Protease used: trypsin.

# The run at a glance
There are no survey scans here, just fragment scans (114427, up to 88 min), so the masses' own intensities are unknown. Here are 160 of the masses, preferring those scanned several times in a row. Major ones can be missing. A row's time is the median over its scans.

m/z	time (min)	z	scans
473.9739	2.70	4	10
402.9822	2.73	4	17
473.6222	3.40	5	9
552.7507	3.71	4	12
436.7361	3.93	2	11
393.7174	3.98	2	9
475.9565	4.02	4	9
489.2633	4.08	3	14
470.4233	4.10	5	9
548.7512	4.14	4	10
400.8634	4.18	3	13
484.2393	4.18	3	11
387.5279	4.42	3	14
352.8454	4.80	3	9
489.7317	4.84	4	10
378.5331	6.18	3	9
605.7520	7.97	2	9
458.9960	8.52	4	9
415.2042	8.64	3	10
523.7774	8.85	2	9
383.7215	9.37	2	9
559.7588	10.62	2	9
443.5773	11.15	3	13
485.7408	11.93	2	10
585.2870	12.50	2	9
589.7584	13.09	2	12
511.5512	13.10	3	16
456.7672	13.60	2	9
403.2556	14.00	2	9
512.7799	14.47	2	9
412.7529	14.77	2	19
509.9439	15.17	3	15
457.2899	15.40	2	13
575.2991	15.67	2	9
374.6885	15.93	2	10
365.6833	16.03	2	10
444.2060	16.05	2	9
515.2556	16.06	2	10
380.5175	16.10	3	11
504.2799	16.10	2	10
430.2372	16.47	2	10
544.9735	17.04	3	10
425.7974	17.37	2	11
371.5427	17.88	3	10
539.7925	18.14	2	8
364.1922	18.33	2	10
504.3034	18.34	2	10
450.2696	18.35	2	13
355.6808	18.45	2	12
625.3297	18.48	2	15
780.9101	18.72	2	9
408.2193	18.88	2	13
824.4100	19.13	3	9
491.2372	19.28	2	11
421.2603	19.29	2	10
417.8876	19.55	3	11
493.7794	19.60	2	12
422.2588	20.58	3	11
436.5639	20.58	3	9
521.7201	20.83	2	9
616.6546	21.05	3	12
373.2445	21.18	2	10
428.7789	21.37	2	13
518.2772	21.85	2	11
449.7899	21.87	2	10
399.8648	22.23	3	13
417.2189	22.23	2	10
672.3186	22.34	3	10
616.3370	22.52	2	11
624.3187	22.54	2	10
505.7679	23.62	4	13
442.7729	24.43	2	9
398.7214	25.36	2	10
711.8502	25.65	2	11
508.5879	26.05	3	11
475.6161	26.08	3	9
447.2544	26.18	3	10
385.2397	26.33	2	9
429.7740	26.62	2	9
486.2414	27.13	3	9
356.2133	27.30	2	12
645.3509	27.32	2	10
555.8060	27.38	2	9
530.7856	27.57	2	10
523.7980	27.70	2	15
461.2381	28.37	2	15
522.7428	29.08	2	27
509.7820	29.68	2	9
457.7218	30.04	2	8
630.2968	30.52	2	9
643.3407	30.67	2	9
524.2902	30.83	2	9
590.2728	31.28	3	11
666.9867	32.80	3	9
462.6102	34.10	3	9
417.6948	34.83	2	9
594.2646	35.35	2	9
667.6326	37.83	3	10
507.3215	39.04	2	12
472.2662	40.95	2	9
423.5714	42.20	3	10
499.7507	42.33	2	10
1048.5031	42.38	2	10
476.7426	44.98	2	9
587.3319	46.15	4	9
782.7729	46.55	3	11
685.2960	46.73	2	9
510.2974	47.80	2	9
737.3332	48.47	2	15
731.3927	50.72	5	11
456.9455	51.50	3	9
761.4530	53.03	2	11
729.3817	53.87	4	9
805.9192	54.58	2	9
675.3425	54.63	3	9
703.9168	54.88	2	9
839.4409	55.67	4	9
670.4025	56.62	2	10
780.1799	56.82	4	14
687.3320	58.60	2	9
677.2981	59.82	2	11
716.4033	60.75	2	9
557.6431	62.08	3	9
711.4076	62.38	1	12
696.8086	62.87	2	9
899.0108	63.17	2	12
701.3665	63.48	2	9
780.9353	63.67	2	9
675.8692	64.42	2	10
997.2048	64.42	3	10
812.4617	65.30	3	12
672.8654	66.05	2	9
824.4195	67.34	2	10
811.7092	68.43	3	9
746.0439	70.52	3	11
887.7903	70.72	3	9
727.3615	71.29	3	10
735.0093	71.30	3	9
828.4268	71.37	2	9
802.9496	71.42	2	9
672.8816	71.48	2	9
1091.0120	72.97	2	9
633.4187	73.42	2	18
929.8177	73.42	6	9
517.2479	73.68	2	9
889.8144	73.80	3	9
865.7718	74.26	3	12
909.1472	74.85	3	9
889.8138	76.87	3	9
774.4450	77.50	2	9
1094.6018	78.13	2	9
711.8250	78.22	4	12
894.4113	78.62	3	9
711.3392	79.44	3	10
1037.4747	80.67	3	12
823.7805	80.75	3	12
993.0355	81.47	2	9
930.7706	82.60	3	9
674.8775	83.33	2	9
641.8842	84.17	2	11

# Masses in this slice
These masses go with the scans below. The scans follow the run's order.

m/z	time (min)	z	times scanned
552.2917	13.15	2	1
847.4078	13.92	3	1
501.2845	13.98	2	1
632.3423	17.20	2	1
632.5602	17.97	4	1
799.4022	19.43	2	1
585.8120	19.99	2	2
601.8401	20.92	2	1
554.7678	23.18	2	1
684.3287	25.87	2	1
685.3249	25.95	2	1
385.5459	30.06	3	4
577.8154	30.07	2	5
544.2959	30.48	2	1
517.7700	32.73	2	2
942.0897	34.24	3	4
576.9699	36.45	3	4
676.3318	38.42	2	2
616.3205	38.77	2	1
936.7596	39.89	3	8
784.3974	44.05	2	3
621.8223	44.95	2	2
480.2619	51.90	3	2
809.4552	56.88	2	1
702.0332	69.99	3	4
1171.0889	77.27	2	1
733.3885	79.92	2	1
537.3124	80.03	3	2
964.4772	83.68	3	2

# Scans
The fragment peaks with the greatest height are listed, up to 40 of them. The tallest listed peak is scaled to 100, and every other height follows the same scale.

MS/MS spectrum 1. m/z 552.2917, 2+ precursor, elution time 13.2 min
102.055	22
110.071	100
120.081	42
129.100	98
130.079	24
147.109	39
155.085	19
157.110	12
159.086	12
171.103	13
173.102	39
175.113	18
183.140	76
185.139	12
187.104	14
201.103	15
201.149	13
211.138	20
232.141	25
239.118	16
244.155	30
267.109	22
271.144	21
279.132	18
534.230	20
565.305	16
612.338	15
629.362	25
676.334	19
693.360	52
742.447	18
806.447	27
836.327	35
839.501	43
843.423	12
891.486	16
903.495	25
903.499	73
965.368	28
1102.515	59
Sequence: EAPIQM(ox)LSAK
Match confidence: highly likely, 90%
Fragment annotation: [(693.360, "y6"), (839.501, "y8-CH4SO"), (806.447, "y7"), (903.495, "y8"), (629.362, "y6-CH4SO"), (102.055, "a1"), (676.334, "y6-NH3"), (742.447, "y7-CH4SO"), (565.305, "y5")]

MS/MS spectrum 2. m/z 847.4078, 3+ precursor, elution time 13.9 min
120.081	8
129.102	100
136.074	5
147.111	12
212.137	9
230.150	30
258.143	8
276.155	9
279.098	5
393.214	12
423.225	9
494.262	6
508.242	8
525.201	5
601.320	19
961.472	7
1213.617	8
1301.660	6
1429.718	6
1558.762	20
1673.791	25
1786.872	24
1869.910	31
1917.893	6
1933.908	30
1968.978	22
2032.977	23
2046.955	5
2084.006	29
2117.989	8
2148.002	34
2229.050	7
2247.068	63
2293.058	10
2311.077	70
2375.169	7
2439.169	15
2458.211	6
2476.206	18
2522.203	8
Sequence: TKYDVM(ox)IDEQSPRPNQQAFEK
Match confidence: almost certain, 99%
Fragment annotation: [(129.102, "y1-H2O"), (2311.077, "y19"), (2247.068, "b19-H2O"), (2148.002, "y18"), (1869.910, "y16-CH4SO"), (1933.908, "y16"), (230.150, "b2"), (2084.006, "y18-CH4SO"), (1673.791, "y14"), (1786.872, "y15"), (2032.977, "y17"), (1968.978, "y17-CH4SO"), (1558.762, "y13"), (2439.169, "y20"), (393.214, "b3"), (147.111, "y1"), (2293.058, "y19-H2O"), (276.155, "y2"), (212.137, "b2-H2O"), (423.225, "y3"), (508.242, "b4"), (2117.989, "b18"), (258.143, "y2-H2O"), (120.081, "immonium F"), (2375.169, "y20-CH4SO"), (961.472, "y8"), (1301.660, "y11"), (1429.718, "y12"), (494.262, "y4"), (2046.955, "b17"), (525.201, "int YDVM(ox)"), (136.074, "immonium Y"), (279.098, "int YD")]

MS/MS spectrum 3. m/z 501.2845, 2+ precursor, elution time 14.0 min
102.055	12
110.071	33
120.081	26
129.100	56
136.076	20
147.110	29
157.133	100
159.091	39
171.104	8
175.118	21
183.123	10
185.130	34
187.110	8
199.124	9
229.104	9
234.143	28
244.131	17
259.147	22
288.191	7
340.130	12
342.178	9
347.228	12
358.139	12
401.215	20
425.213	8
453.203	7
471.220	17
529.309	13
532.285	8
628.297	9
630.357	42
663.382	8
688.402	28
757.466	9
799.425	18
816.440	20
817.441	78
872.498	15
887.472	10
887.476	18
Sequence: ALENNLISK
Match confidence: almost certain, 99%
Fragment annotation: [(157.133, "a2"), (817.441, "y7"), (185.130, "b2"), (147.110, "y1"), (234.143, "y2"), (688.402, "y6"), (799.425, "y7-H2O"), (471.220, "int LENN"), (102.055, "immonium E"), (347.228, "y3"), (342.178, "int NNL")]

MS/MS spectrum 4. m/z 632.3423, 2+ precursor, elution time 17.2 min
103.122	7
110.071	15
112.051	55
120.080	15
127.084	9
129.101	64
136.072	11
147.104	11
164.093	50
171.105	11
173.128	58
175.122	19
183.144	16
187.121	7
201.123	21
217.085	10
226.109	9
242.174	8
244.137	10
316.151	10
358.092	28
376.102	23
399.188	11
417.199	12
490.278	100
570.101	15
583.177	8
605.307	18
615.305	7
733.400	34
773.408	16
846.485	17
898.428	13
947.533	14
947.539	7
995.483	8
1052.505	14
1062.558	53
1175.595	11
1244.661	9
Sequence: SIDTLKDPAFR with an M+1 precursor
Match confidence: almost certain, 99%
Fragment annotation: [(490.278, "y4"), (173.128, "a2"), (1062.558, "y9"), (733.400, "y6"), (201.123, "b2"), (175.122, "y1"), (605.307, "y5"), (846.485, "y7"), (773.408, "b7"), (120.080, "immonium F"), (947.533, "y8"), (417.199, "b4"), (399.188, "b4-H2O"), (316.151, "b3")]

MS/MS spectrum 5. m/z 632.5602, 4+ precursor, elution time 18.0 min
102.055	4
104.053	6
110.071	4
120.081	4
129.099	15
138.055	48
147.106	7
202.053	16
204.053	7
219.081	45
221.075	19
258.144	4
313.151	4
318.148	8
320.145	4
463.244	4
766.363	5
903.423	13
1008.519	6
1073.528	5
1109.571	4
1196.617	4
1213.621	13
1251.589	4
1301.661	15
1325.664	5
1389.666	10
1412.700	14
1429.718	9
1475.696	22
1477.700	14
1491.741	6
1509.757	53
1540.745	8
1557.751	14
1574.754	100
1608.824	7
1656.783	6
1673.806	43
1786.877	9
Sequence: TKYDVMIDEQSPRPNQQAFEK with an M+3 precursor
Match confidence: about even, 60%
Alternatives: anything else [about even, 40%]
Fragment annotation: [(1673.806, "y14"), (1301.661, "y11"), (1412.700, "y12-NH3"), (1429.718, "y12"), (1786.877, "y15"), (1540.745, "y13-H2O"), (1656.783, "y14-NH3"), (104.053, "immonium M"), (313.151, "int QSP"), (258.144, "y2-H2O"), (1196.617, "y10-H2O"), (120.081, "immonium F"), (102.055, "immonium E")]

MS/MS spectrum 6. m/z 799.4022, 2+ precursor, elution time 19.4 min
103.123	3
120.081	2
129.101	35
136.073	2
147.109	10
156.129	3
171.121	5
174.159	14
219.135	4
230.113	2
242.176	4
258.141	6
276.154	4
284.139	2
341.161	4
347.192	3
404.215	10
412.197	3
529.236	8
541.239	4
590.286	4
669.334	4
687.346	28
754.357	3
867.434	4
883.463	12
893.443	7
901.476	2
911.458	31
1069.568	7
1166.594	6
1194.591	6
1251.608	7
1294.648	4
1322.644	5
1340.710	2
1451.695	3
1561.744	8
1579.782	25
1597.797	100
Sequence: QERDPATLPWGAEK
Match confidence: almost certain, 99%
Fragment annotation: [(1597.797, "parent"), (129.101, "y1-H2O"), (911.458, "b8"), (687.346, "y6"), (883.463, "y8-H2O"), (404.215, "y4"), (529.236, "b4"), (893.443, "b8-H2O"), (1069.568, "y10"), (1251.608, "b11"), (1166.594, "y11-H2O"), (1194.591, "b10"), (258.141, "y2-H2O"), (1322.644, "b12"), (341.161, "int PWG"), (276.154, "y2"), (541.239, "int PWGAE"), (590.286, "y5"), (1294.648, "a12"), (669.334, "y6-H2O"), (1451.695, "b13"), (412.197, "int PWGA"), (347.192, "y3"), (1340.710, "y12"), (230.113, "a2"), (901.476, "y8")]

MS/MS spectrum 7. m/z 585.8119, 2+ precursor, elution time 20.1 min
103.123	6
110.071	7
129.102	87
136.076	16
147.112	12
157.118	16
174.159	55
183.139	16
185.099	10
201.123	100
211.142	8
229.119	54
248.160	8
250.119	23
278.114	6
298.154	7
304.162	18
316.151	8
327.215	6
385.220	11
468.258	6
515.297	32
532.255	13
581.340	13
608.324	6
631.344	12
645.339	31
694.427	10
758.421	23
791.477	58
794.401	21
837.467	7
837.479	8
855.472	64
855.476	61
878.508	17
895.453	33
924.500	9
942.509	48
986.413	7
Sequence: DLSPLLM(ox)HTK
Match confidence: almost certain, 99%
Fragment annotation: [(201.123, "a2"), (129.102, "y1-H2O"), (855.476, "y7"), (791.477, "y7-CH4SO"), (229.119, "b2"), (942.509, "y8"), (645.339, "y5"), (758.421, "y6"), (878.508, "y8-CH4SO"), (532.255, "y4"), (581.340, "y5-CH4SO"), (147.112, "y1"), (385.220, "y3"), (694.427, "y6-CH4SO"), (924.500, "y8-H2O"), (316.151, "b3"), (211.142, "int PL"), (248.160, "y2"), (110.071, "immonium H"), (837.467, "y7-H2O"), (608.324, "int PLLM(ox)H"), (468.258, "y4-CH4SO")]

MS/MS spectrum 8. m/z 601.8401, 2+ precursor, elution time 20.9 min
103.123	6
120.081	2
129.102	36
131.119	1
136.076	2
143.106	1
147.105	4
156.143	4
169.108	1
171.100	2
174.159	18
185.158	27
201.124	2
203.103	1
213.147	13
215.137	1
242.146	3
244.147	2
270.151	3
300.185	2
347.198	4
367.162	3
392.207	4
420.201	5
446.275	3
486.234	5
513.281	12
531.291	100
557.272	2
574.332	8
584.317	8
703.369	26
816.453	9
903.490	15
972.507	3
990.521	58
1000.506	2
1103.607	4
Sequence: VLSSIEQVTAR
Match confidence: almost certain, 99%
Fragment annotation: [(990.521, "y9"), (703.369, "y6"), (903.490, "y8"), (816.453, "y7"), (574.332, "y5"), (347.198, "y3"), (1103.607, "y10"), (972.507, "y9-H2O"), (446.275, "y4")]

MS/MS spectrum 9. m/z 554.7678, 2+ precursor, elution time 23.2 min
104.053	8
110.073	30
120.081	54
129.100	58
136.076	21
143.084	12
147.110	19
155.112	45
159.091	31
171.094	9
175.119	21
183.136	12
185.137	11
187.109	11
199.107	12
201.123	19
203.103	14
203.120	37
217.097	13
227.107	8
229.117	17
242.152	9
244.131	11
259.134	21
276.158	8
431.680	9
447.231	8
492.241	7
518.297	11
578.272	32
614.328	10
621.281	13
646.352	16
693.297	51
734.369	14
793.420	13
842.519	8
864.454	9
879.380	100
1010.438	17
Sequence: EDAFQEITR
Match confidence: almost certain, 99%
Fragment annotation: [(120.081, "immonium F"), (175.119, "y1"), (646.352, "y5"), (793.420, "y6"), (518.297, "y4"), (864.454, "y7")]

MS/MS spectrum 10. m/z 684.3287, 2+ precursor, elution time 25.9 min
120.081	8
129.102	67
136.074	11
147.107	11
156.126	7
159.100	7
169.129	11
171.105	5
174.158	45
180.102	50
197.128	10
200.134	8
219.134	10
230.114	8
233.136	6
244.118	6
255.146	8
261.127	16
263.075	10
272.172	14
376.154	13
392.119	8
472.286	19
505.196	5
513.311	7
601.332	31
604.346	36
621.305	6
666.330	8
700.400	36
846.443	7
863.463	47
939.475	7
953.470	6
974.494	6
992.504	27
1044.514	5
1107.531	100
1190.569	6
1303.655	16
Sequence: LM(ox)DEYVESLPR
Match confidence: almost certain, 99%
Fragment annotation: [(1107.531, "y9"), (863.463, "y7"), (700.400, "y6"), (601.332, "y5"), (992.504, "y8"), (472.286, "y4"), (261.127, "b2"), (272.172, "y2"), (376.154, "b3"), (136.074, "immonium Y"), (197.128, "b2-CH4SO"), (255.146, "y2-NH3"), (846.443, "y7-NH3"), (1190.569, "y10-CH4SO"), (974.494, "y8-H2O"), (505.196, "b4")]

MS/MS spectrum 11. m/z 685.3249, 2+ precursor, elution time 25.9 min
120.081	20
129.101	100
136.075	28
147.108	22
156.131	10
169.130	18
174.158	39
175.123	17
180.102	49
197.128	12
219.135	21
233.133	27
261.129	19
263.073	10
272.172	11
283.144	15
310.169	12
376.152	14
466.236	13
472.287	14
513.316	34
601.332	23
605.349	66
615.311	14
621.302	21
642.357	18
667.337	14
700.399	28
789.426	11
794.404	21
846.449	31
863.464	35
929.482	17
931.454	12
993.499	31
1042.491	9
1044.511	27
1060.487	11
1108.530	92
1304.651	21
Sequence: LM(ox)DEYVESLPR with an M+2 precursor
Match confidence: highly likely, 90%
Fragment annotation: [(863.464, "y7"), (136.075, "immonium Y"), (700.399, "y6"), (233.133, "a2"), (601.332, "y5"), (261.129, "b2"), (376.152, "b3"), (472.287, "y4"), (197.128, "b2-CH4SO"), (272.172, "y2")]

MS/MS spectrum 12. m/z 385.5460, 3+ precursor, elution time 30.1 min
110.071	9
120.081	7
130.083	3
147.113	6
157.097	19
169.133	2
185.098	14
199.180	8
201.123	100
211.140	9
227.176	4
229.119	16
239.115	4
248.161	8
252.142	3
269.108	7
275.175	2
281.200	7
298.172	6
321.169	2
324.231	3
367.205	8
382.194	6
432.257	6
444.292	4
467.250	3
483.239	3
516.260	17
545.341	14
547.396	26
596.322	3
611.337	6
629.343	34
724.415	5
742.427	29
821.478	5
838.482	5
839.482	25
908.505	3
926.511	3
Against scan 7, the neutral mass is about 15.99 Da lighter. The peaks in common include that scan's b2, y1 and y2. Shifted by that mass: scan 7's y4 to 516.260, y5 to 629.343, y6 to 742.427, y7 to 839.482, y8 to 926.511.
Sequence: DLSPLLMHTK
Match confidence: almost certain, 99%
Fragment annotation: [(201.123, "a2"), (629.343, "y5"), (742.427, "y6"), (839.482, "y7"), (516.260, "y4"), (229.119, "b2"), (110.071, "immonium H"), (199.180, "int LL-CO"), (248.161, "y2"), (367.205, "y3-H2O"), (269.108, "int MH"), (611.337, "y5-H2O"), (147.113, "y1"), (382.194, "int LMH"), (724.415, "y6-H2O"), (821.478, "y7-H2O"), (239.115, "int HT"), (227.176, "int LL"), (926.511, "y8"), (483.239, "int LMHT"), (908.505, "y8-H2O")]

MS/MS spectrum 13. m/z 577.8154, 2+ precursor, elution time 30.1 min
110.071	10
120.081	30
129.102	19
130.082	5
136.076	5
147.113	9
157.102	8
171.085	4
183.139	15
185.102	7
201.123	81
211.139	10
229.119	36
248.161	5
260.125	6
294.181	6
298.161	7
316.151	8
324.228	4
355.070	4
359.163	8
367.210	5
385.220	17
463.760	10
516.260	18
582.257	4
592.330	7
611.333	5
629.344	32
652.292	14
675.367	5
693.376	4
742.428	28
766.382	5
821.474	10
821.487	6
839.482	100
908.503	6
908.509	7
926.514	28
The same neutral mass as scan 12, in a different charge state and at about the same time. Recurring here: that scan's b2, y1, y2, y4, y5, y6, y7 and y8.
Sequence: DLSPLLMHTK
Match confidence: almost certain, 99%
Fragment annotation: [(839.482, "y7"), (201.123, "a2"), (229.119, "b2"), (629.344, "y5"), (926.514, "y8"), (742.428, "y6"), (129.102, "y1-H2O"), (516.260, "y4"), (385.220, "y3"), (110.071, "immonium H"), (463.760, "y8++"), (821.474, "y7-H2O"), (147.113, "y1"), (316.151, "b3"), (592.330, "int PLLMH"), (908.503, "y8-H2O"), (248.161, "y2"), (367.210, "y3-H2O"), (611.333, "y5-H2O"), (324.228, "int PLL"), (693.376, "int PLLMHT")]

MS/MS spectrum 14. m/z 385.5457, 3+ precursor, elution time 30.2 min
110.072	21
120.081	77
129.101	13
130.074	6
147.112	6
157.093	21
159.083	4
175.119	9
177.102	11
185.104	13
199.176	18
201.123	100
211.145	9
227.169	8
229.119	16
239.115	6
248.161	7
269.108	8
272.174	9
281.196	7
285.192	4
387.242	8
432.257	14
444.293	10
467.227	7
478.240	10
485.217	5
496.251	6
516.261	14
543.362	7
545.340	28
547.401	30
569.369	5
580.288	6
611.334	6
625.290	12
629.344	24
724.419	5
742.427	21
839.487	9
Same precursor as scan 12 and at about the same time. Recurring here: that scan's b2, y1, y2, y4, y5, y6 and y7.
Sequence: DLSPLLMHTK
Match confidence: almost certain, 99%
Fragment annotation: [(201.123, "a2"), (629.344, "y5"), (742.427, "y6"), (110.072, "immonium H"), (229.119, "b2"), (516.261, "y4"), (129.101, "y1-H2O"), (839.487, "y7"), (248.161, "y2"), (147.112, "y1"), (611.334, "y5-H2O"), (724.419, "y6-H2O")]

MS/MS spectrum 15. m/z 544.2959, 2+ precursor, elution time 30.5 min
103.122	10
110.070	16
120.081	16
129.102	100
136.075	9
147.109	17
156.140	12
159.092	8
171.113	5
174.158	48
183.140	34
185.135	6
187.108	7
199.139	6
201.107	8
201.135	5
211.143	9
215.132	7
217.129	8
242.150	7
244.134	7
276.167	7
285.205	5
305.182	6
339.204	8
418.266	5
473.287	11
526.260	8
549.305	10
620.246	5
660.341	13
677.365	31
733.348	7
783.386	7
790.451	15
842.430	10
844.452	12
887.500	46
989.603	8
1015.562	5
Against scan 1, this peptide measures about 15.99 Da lighter. Shifted by that mass: scan 1's y5 to 549.305, y6 to 677.365, y7 to 790.451, y8 to 887.500.
Sequence: EAPIQMLSAK
Match confidence: almost certain, 99%
Fragment annotation: [(129.102, "y1-H2O"), (887.500, "y8"), (677.365, "y6"), (790.451, "y7"), (660.341, "y6-NH3"), (549.305, "y5"), (339.204, "int PIQ"), (305.182, "y3"), (418.266, "y4")]

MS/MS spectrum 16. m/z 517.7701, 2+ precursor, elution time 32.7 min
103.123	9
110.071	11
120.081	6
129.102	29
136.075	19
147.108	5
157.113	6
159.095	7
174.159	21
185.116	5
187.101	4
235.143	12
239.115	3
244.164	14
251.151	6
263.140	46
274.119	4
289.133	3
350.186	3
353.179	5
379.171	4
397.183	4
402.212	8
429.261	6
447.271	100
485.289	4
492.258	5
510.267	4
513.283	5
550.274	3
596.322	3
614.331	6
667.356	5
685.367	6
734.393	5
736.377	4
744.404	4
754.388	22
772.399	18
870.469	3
Sequence: YVLHTASPF
Match confidence: almost certain, 98%
Fragment annotation: [(263.140, "b2"), (754.388, "b7-H2O"), (136.075, "immonium Y"), (772.399, "b7"), (235.143, "a2"), (110.071, "immonium H"), (685.367, "b6"), (120.081, "immonium F"), (614.331, "b5"), (513.283, "b4"), (667.356, "b6-H2O"), (744.404, "a7"), (397.183, "int HTAS"), (485.289, "a4"), (596.322, "b5-H2O")]

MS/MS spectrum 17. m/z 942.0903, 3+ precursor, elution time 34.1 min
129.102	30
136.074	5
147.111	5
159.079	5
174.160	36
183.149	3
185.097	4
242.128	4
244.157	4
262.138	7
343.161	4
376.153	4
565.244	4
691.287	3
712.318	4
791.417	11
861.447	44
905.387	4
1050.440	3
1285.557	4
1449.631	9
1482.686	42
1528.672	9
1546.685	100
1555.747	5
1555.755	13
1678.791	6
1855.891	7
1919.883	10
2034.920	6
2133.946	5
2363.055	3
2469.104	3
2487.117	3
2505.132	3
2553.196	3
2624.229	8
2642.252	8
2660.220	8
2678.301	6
Sequence: TGTTTNDVDYPIPPNHEM(ox)IFSTDDK
Match confidence: highly likely, 90%
Fragment annotation: [(1546.685, "y13"), (1482.686, "y13-CH4SO"), (129.102, "y1-H2O"), (1919.883, "y16"), (1449.631, "y12"), (1528.672, "y13-H2O"), (262.138, "y2"), (1855.891, "y16-CH4SO"), (2034.920, "y17"), (147.111, "y1"), (136.074, "immonium Y"), (159.079, "b2"), (2133.946, "y18"), (905.387, "b9"), (343.161, "b4-H2O"), (565.244, "y5"), (712.318, "y6"), (376.153, "int DYP"), (2363.055, "y20"), (691.287, "b7"), (1050.440, "b10-H2O")]

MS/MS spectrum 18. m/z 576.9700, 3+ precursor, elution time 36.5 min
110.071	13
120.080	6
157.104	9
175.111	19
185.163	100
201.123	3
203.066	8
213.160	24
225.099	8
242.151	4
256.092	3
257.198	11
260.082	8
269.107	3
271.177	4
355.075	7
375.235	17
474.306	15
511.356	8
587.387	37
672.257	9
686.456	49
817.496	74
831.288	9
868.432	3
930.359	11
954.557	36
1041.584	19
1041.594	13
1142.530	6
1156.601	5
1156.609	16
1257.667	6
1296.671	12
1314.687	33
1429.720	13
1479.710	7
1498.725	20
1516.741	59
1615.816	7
Sequence: LVSDGTDSHMVLVSLR
Match confidence: almost certain, 99%
Fragment annotation: [(185.163, "a2"), (817.496, "y7"), (1516.741, "y14"), (686.456, "y6"), (587.387, "y5"), (954.557, "y8"), (1314.687, "y12"), (213.160, "b2"), (1498.725, "y14-H2O"), (1041.584, "y9"), (375.235, "y3"), (1156.609, "y10"), (474.306, "y4"), (110.071, "immonium H"), (1429.720, "y13"), (1296.671, "y12-H2O"), (203.066, "int SD"), (225.099, "int SH"), (1615.816, "y15"), (1257.667, "y11"), (1142.530, "b11"), (271.177, "y2-NH3"), (269.107, "int HM"), (201.123, "int SL")]

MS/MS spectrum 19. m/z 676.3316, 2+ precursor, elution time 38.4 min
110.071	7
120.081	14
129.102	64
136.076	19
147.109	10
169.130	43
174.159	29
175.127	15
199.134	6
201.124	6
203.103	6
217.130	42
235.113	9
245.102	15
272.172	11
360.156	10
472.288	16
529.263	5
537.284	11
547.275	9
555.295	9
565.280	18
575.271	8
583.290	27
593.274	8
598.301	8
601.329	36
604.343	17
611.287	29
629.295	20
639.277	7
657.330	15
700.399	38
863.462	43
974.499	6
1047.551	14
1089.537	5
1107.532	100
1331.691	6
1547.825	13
Relative to scan 10, the neutral mass is about 15.99 Da lighter. Shared peaks include scan 10's y2, y4, y5, y6, y7 and y9. Moved by the same mass: scan 10's b3 to 360.156.
Sequence: LMDEYVESLPR
Match confidence: almost certain, 99%
Fragment annotation: [(1107.532, "y9"), (863.462, "y7"), (700.399, "y6"), (601.329, "y5"), (136.076, "immonium Y"), (472.288, "y4"), (272.172, "y2"), (360.156, "b3"), (974.499, "y8-H2O"), (201.124, "int SL")]

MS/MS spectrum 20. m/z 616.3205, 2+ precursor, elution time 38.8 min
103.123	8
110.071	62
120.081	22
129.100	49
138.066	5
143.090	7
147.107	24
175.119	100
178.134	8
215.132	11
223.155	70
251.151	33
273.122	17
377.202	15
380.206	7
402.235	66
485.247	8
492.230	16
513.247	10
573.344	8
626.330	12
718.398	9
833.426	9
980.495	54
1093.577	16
Sequence: HIFDLIDTEK with an M+1 precursor
Match confidence: almost certain, 99%
Fragment annotation: [(223.155, "a2"), (110.071, "immonium H"), (980.495, "y8"), (251.151, "b2"), (120.081, "immonium F"), (1093.577, "y9"), (492.230, "y4"), (377.202, "y3"), (626.330, "b5"), (513.247, "b4"), (718.398, "y6"), (833.426, "y7"), (485.247, "a4"), (380.206, "b3-H2O")]

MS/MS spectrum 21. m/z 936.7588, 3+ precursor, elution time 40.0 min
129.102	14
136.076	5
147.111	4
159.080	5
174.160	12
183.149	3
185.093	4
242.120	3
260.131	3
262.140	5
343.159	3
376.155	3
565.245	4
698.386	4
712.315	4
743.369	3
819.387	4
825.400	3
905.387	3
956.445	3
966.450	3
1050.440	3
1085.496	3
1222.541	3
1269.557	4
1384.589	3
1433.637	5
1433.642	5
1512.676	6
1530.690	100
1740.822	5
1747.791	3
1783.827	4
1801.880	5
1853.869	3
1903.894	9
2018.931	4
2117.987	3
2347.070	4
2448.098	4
Compared with scan 17, this peptide measures about 15.99 Da lighter. Shared peaks include that scan's b9, y1, y2, y5 and y6. Moved by the same mass: scan 17's y12 to 1433.637, y13 to 1530.690, y16 to 1903.894, y17 to 2018.931, y18 to 2117.987.
Sequence: TGTTTNDVDYPIPPNHEMIFSTDDK
Match confidence: almost certain, 99%
Fragment annotation: [(1530.690, "y13"), (129.102, "y1-H2O"), (1903.894, "y16"), (1512.676, "y13-H2O"), (1433.637, "y12"), (1740.822, "y15"), (262.140, "y2"), (136.076, "immonium Y"), (712.315, "y6"), (2018.931, "y17"), (565.245, "y5"), (2347.070, "y20"), (2448.098, "y21"), (147.111, "y1"), (905.387, "b9"), (956.445, "y8"), (343.159, "b4-H2O"), (1222.541, "y10"), (825.400, "y7"), (2117.987, "y18"), (1050.440, "b10-H2O")]

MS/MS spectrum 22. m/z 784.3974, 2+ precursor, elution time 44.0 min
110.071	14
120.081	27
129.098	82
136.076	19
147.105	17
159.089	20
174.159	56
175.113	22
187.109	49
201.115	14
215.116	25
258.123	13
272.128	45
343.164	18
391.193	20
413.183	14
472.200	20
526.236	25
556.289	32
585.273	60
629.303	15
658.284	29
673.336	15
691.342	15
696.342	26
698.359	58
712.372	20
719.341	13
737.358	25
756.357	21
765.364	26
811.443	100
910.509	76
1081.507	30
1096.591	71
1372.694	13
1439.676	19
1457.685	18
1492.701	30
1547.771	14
Sequence: DVGAEWVILGHSER
Match confidence: almost certain, 99%
Fragment annotation: [(811.443, "y7"), (910.509, "y8"), (1096.591, "y9"), (585.273, "y5"), (698.359, "y6"), (187.109, "a2"), (272.128, "b3"), (658.284, "b6"), (472.200, "b5"), (159.089, "immonium W"), (391.193, "y3"), (343.164, "b4"), (110.071, "immonium H")]

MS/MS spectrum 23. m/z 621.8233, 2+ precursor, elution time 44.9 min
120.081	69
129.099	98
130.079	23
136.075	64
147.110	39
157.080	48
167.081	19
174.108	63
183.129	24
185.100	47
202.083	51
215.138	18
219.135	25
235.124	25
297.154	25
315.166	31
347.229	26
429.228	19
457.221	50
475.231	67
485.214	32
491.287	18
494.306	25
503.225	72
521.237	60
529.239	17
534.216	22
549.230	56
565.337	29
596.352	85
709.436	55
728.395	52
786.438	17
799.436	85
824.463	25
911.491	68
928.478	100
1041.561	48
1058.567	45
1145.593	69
Sequence: NSLEAYAFSLK
Match confidence: almost certain, 99%
Fragment annotation: [(928.478, "y8"), (799.436, "y7"), (120.081, "immonium F"), (136.075, "immonium Y"), (728.395, "y6"), (202.083, "b2"), (1041.561, "y9"), (315.166, "b3"), (565.337, "y5"), (347.229, "y3"), (297.154, "b3-H2O")]

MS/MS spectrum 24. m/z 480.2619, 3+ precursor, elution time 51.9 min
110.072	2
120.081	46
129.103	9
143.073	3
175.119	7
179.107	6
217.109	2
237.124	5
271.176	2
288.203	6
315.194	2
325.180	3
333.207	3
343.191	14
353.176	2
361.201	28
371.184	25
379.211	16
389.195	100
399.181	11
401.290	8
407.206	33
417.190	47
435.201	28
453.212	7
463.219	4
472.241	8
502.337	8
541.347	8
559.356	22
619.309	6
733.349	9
Sequence: KIDDFNFGTLLR
Match confidence: almost certain, 99%
Fragment annotation: [(120.081, "immonium F"), (559.356, "y5"), (733.349, "b6"), (401.290, "y3"), (472.241, "b4"), (541.347, "y5-H2O"), (502.337, "y4"), (175.119, "y1"), (619.309, "b5"), (288.203, "y2"), (271.176, "y2-NH3")]

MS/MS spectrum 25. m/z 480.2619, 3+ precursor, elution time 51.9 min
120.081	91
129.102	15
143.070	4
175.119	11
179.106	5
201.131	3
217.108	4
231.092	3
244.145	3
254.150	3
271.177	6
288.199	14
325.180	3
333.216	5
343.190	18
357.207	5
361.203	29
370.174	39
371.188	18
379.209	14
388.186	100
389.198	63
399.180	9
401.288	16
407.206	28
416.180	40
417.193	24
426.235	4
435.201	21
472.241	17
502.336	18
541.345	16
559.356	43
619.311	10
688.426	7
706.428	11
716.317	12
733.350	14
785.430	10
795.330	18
Same precursor as scan 24 and at about the same time. Shared peaks include scan 24's b4, b5, b6, y1, y2, y3, y4 and y5.
Sequence: KIDDFNFGTLLR
Match confidence: almost certain, 99%
Fragment annotation: [(120.081, "immonium F"), (559.356, "y5"), (502.336, "y4"), (472.241, "b4"), (541.345, "y5-H2O"), (401.288, "y3"), (733.350, "b6"), (288.199, "y2"), (716.317, "b6-NH3"), (706.428, "y6"), (175.119, "y1"), (619.311, "b5"), (271.177, "y2-NH3")]

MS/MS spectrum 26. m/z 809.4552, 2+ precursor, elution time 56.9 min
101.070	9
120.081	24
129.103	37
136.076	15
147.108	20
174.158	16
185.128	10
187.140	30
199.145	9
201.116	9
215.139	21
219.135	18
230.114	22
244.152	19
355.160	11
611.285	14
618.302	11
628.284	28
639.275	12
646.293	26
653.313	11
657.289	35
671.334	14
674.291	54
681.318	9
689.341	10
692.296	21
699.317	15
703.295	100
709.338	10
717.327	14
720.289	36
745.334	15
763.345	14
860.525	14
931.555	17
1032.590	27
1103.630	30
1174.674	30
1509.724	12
Sequence: TLTQAATASSLLEALK
Match confidence: highly likely, 90%
Fragment annotation: [(129.103, "y1-H2O"), (1103.630, "y11"), (1174.674, "y12"), (1032.590, "y10"), (215.139, "b2"), (931.555, "y9"), (860.525, "y8"), (101.070, "immonium Q")]

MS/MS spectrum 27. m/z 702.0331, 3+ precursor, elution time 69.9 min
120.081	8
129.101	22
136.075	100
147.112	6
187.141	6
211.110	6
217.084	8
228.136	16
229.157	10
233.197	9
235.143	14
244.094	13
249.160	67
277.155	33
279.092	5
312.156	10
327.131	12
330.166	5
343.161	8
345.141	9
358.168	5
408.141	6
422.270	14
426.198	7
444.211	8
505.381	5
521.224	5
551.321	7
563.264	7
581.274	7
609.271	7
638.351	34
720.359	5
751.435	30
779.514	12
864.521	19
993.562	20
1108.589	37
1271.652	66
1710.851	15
Sequence: IYVQDTIYDELLSEFKK
Match confidence: almost certain, 99%
Fragment annotation: [(136.075, "immonium Y"), (249.160, "a2"), (1271.652, "y10"), (1108.589, "y9"), (638.351, "y5"), (277.155, "b2"), (751.435, "y6"), (129.101, "y1-H2O"), (993.562, "y8"), (864.521, "y7"), (228.136, "int VQ"), (1710.851, "y14-H2O"), (244.094, "int QD"), (327.131, "int QDT-H2O"), (312.156, "int DTI-H2O"), (345.141, "int QDT"), (120.081, "immonium F"), (444.211, "int VQDT"), (217.084, "int DT"), (343.161, "int VQD"), (551.321, "y4"), (147.112, "y1"), (408.141, "int YDE"), (720.359, "b6"), (330.166, "int DTI"), (521.224, "int IYDE")]

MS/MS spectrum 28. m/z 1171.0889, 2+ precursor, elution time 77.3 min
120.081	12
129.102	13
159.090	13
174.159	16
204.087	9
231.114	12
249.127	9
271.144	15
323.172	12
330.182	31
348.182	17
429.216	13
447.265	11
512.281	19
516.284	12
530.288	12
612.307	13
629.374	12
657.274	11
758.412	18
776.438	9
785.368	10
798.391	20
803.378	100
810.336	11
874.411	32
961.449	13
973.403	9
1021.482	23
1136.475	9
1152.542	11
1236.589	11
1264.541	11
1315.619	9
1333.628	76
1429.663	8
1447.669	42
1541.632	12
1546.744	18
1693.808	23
Sequence: FTVVSIFVNPSQFAPSEDLDK with an M+1 precursor
Match confidence: almost certain, 99%
Fragment annotation: [(803.378, "y7"), (1333.628, "y12"), (1447.669, "y13"), (874.411, "y8"), (330.182, "b3-H2O"), (1021.482, "y9"), (1693.808, "y15"), (1546.744, "y14"), (129.102, "y1-H2O"), (516.284, "b5-H2O"), (629.374, "b6-H2O"), (120.081, "immonium F"), (231.114, "b2-H2O"), (447.265, "b4"), (1236.589, "y11"), (657.274, "int PSEDLD"), (785.368, "y7-H2O"), (776.438, "b7-H2O"), (249.127, "b2"), (1315.619, "y12-H2O"), (1429.663, "y13-H2O")]

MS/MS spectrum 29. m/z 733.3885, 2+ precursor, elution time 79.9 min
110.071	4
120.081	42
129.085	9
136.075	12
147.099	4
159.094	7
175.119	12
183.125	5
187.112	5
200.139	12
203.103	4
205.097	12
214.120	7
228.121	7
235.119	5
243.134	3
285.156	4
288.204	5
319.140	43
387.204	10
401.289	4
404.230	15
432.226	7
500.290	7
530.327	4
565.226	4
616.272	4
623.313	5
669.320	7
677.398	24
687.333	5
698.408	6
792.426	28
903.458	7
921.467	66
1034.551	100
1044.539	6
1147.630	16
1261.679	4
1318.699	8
Sequence: FGNILEDFEILR
Match confidence: almost certain, 99%
Fragment annotation: [(1034.551, "y8"), (921.467, "y7"), (319.140, "b3"), (120.081, "immonium F"), (792.426, "y6"), (677.398, "y5"), (1147.630, "y9"), (404.230, "a4"), (175.119, "y1"), (205.097, "b2"), (1318.699, "y11"), (432.226, "b4"), (903.458, "y7-H2O"), (288.204, "y2"), (285.156, "int GNI"), (530.327, "y4"), (401.289, "y3"), (1261.679, "y10"), (243.134, "int LE")]

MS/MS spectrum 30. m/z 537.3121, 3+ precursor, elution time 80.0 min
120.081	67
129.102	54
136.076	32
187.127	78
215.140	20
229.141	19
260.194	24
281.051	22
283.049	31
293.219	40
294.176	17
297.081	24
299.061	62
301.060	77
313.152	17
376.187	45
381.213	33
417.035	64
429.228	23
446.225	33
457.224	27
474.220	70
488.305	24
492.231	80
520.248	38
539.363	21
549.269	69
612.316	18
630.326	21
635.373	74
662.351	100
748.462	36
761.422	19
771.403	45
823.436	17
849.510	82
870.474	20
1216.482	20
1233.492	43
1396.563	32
Sequence: KFSADIVTLFDLIK
Match confidence: almost certain, 99%
Fragment annotation: [(662.351, "b6"), (849.510, "y7"), (635.373, "y5"), (549.269, "b5"), (120.081, "immonium F"), (129.102, "y1-H2O"), (376.187, "int LFD"), (748.462, "y6"), (381.213, "b7++"), (260.194, "y2"), (488.305, "y4"), (761.422, "b7")]

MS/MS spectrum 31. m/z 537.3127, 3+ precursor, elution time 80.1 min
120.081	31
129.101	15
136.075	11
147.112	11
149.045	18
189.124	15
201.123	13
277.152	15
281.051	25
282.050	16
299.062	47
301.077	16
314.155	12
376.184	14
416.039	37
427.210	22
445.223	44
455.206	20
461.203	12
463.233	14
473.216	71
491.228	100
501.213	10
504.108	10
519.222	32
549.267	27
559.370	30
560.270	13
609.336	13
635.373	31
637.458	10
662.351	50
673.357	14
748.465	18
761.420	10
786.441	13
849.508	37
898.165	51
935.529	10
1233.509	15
Same precursor as scan 30 and at about the same time. Shared peaks include scan 30's b5, b6, b7, y5, y6 and y7.
Sequence: KFSADIVTLFDLIK
Match confidence: highly likely, 90%
Fragment annotation: [(662.351, "b6"), (849.508, "y7"), (635.373, "y5"), (120.081, "immonium F"), (549.267, "b5"), (748.465, "y6"), (129.101, "y1-H2O"), (376.184, "int LFD"), (147.112, "y1"), (761.420, "b7")]

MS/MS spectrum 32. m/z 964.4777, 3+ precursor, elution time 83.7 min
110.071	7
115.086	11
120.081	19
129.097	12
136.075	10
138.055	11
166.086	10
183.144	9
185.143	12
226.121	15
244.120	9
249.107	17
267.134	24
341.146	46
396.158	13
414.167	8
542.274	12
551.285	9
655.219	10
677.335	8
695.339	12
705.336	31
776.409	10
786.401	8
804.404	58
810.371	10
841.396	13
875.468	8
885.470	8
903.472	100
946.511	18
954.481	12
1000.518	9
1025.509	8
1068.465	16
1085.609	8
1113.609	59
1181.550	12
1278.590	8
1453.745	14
Sequence: VSFAHYVVPLPQDPSAVDEELLAM(ox)TF
Match confidence: highly likely, 90%
Fragment annotation: [(903.472, "b8"), (1113.609, "b10"), (804.404, "b7"), (341.146, "int PQD"), (705.336, "b6"), (267.134, "y2"), (120.081, "immonium F"), (226.121, "int PQ"), (1453.745, "b13"), (396.158, "y3-H2O"), (542.274, "b5"), (166.086, "y1"), (136.075, "immonium Y"), (776.409, "a7"), (551.285, "int PLPQD"), (1000.518, "b9"), (885.470, "b8-H2O"), (414.167, "y3"), (1085.609, "a10"), (110.071, "immonium H")]

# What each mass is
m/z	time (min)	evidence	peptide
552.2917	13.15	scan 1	EAPIQM(ox)LSAK
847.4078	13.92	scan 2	TKYDVM(ox)IDEQSPRPNQQAFEK
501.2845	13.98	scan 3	ALENNLISK
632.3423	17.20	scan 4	SIDTLKDPAFR with an M+1 precursor
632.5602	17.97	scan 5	TKYDVMIDEQSPRPNQQAFEK with an M+3 precursor (uncertain)
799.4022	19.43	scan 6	QERDPATLPWGAEK
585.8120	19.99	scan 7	DLSPLLM(ox)HTK
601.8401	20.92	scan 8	VLSSIEQVTAR
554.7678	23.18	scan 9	EDAFQEITR
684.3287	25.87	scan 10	LM(ox)DEYVESLPR
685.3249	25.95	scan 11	LM(ox)DEYVESLPR with an M+2 precursor
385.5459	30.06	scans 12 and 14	DLSPLLMHTK
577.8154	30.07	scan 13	DLSPLLMHTK
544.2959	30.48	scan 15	EAPIQMLSAK
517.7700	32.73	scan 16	YVLHTASPF
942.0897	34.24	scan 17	TGTTTNDVDYPIPPNHEM(ox)IFSTDDK
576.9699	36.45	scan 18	LVSDGTDSHMVLVSLR
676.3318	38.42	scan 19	LMDEYVESLPR
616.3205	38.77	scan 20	HIFDLIDTEK with an M+1 precursor
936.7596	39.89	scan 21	TGTTTNDVDYPIPPNHEMIFSTDDK
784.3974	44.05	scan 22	DVGAEWVILGHSER
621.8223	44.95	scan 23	NSLEAYAFSLK
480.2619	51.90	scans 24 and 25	KIDDFNFGTLLR
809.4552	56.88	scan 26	TLTQAATASSLLEALK
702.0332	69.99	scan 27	IYVQDTIYDELLSEFKK
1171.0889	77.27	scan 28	FTVVSIFVNPSQFAPSEDLDK with an M+1 precursor
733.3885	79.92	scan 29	FGNILEDFEILR
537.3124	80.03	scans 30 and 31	KFSADIVTLFDLIK
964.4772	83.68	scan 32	VSFAHYVVPLPQDPSAVDEELLAM(ox)TF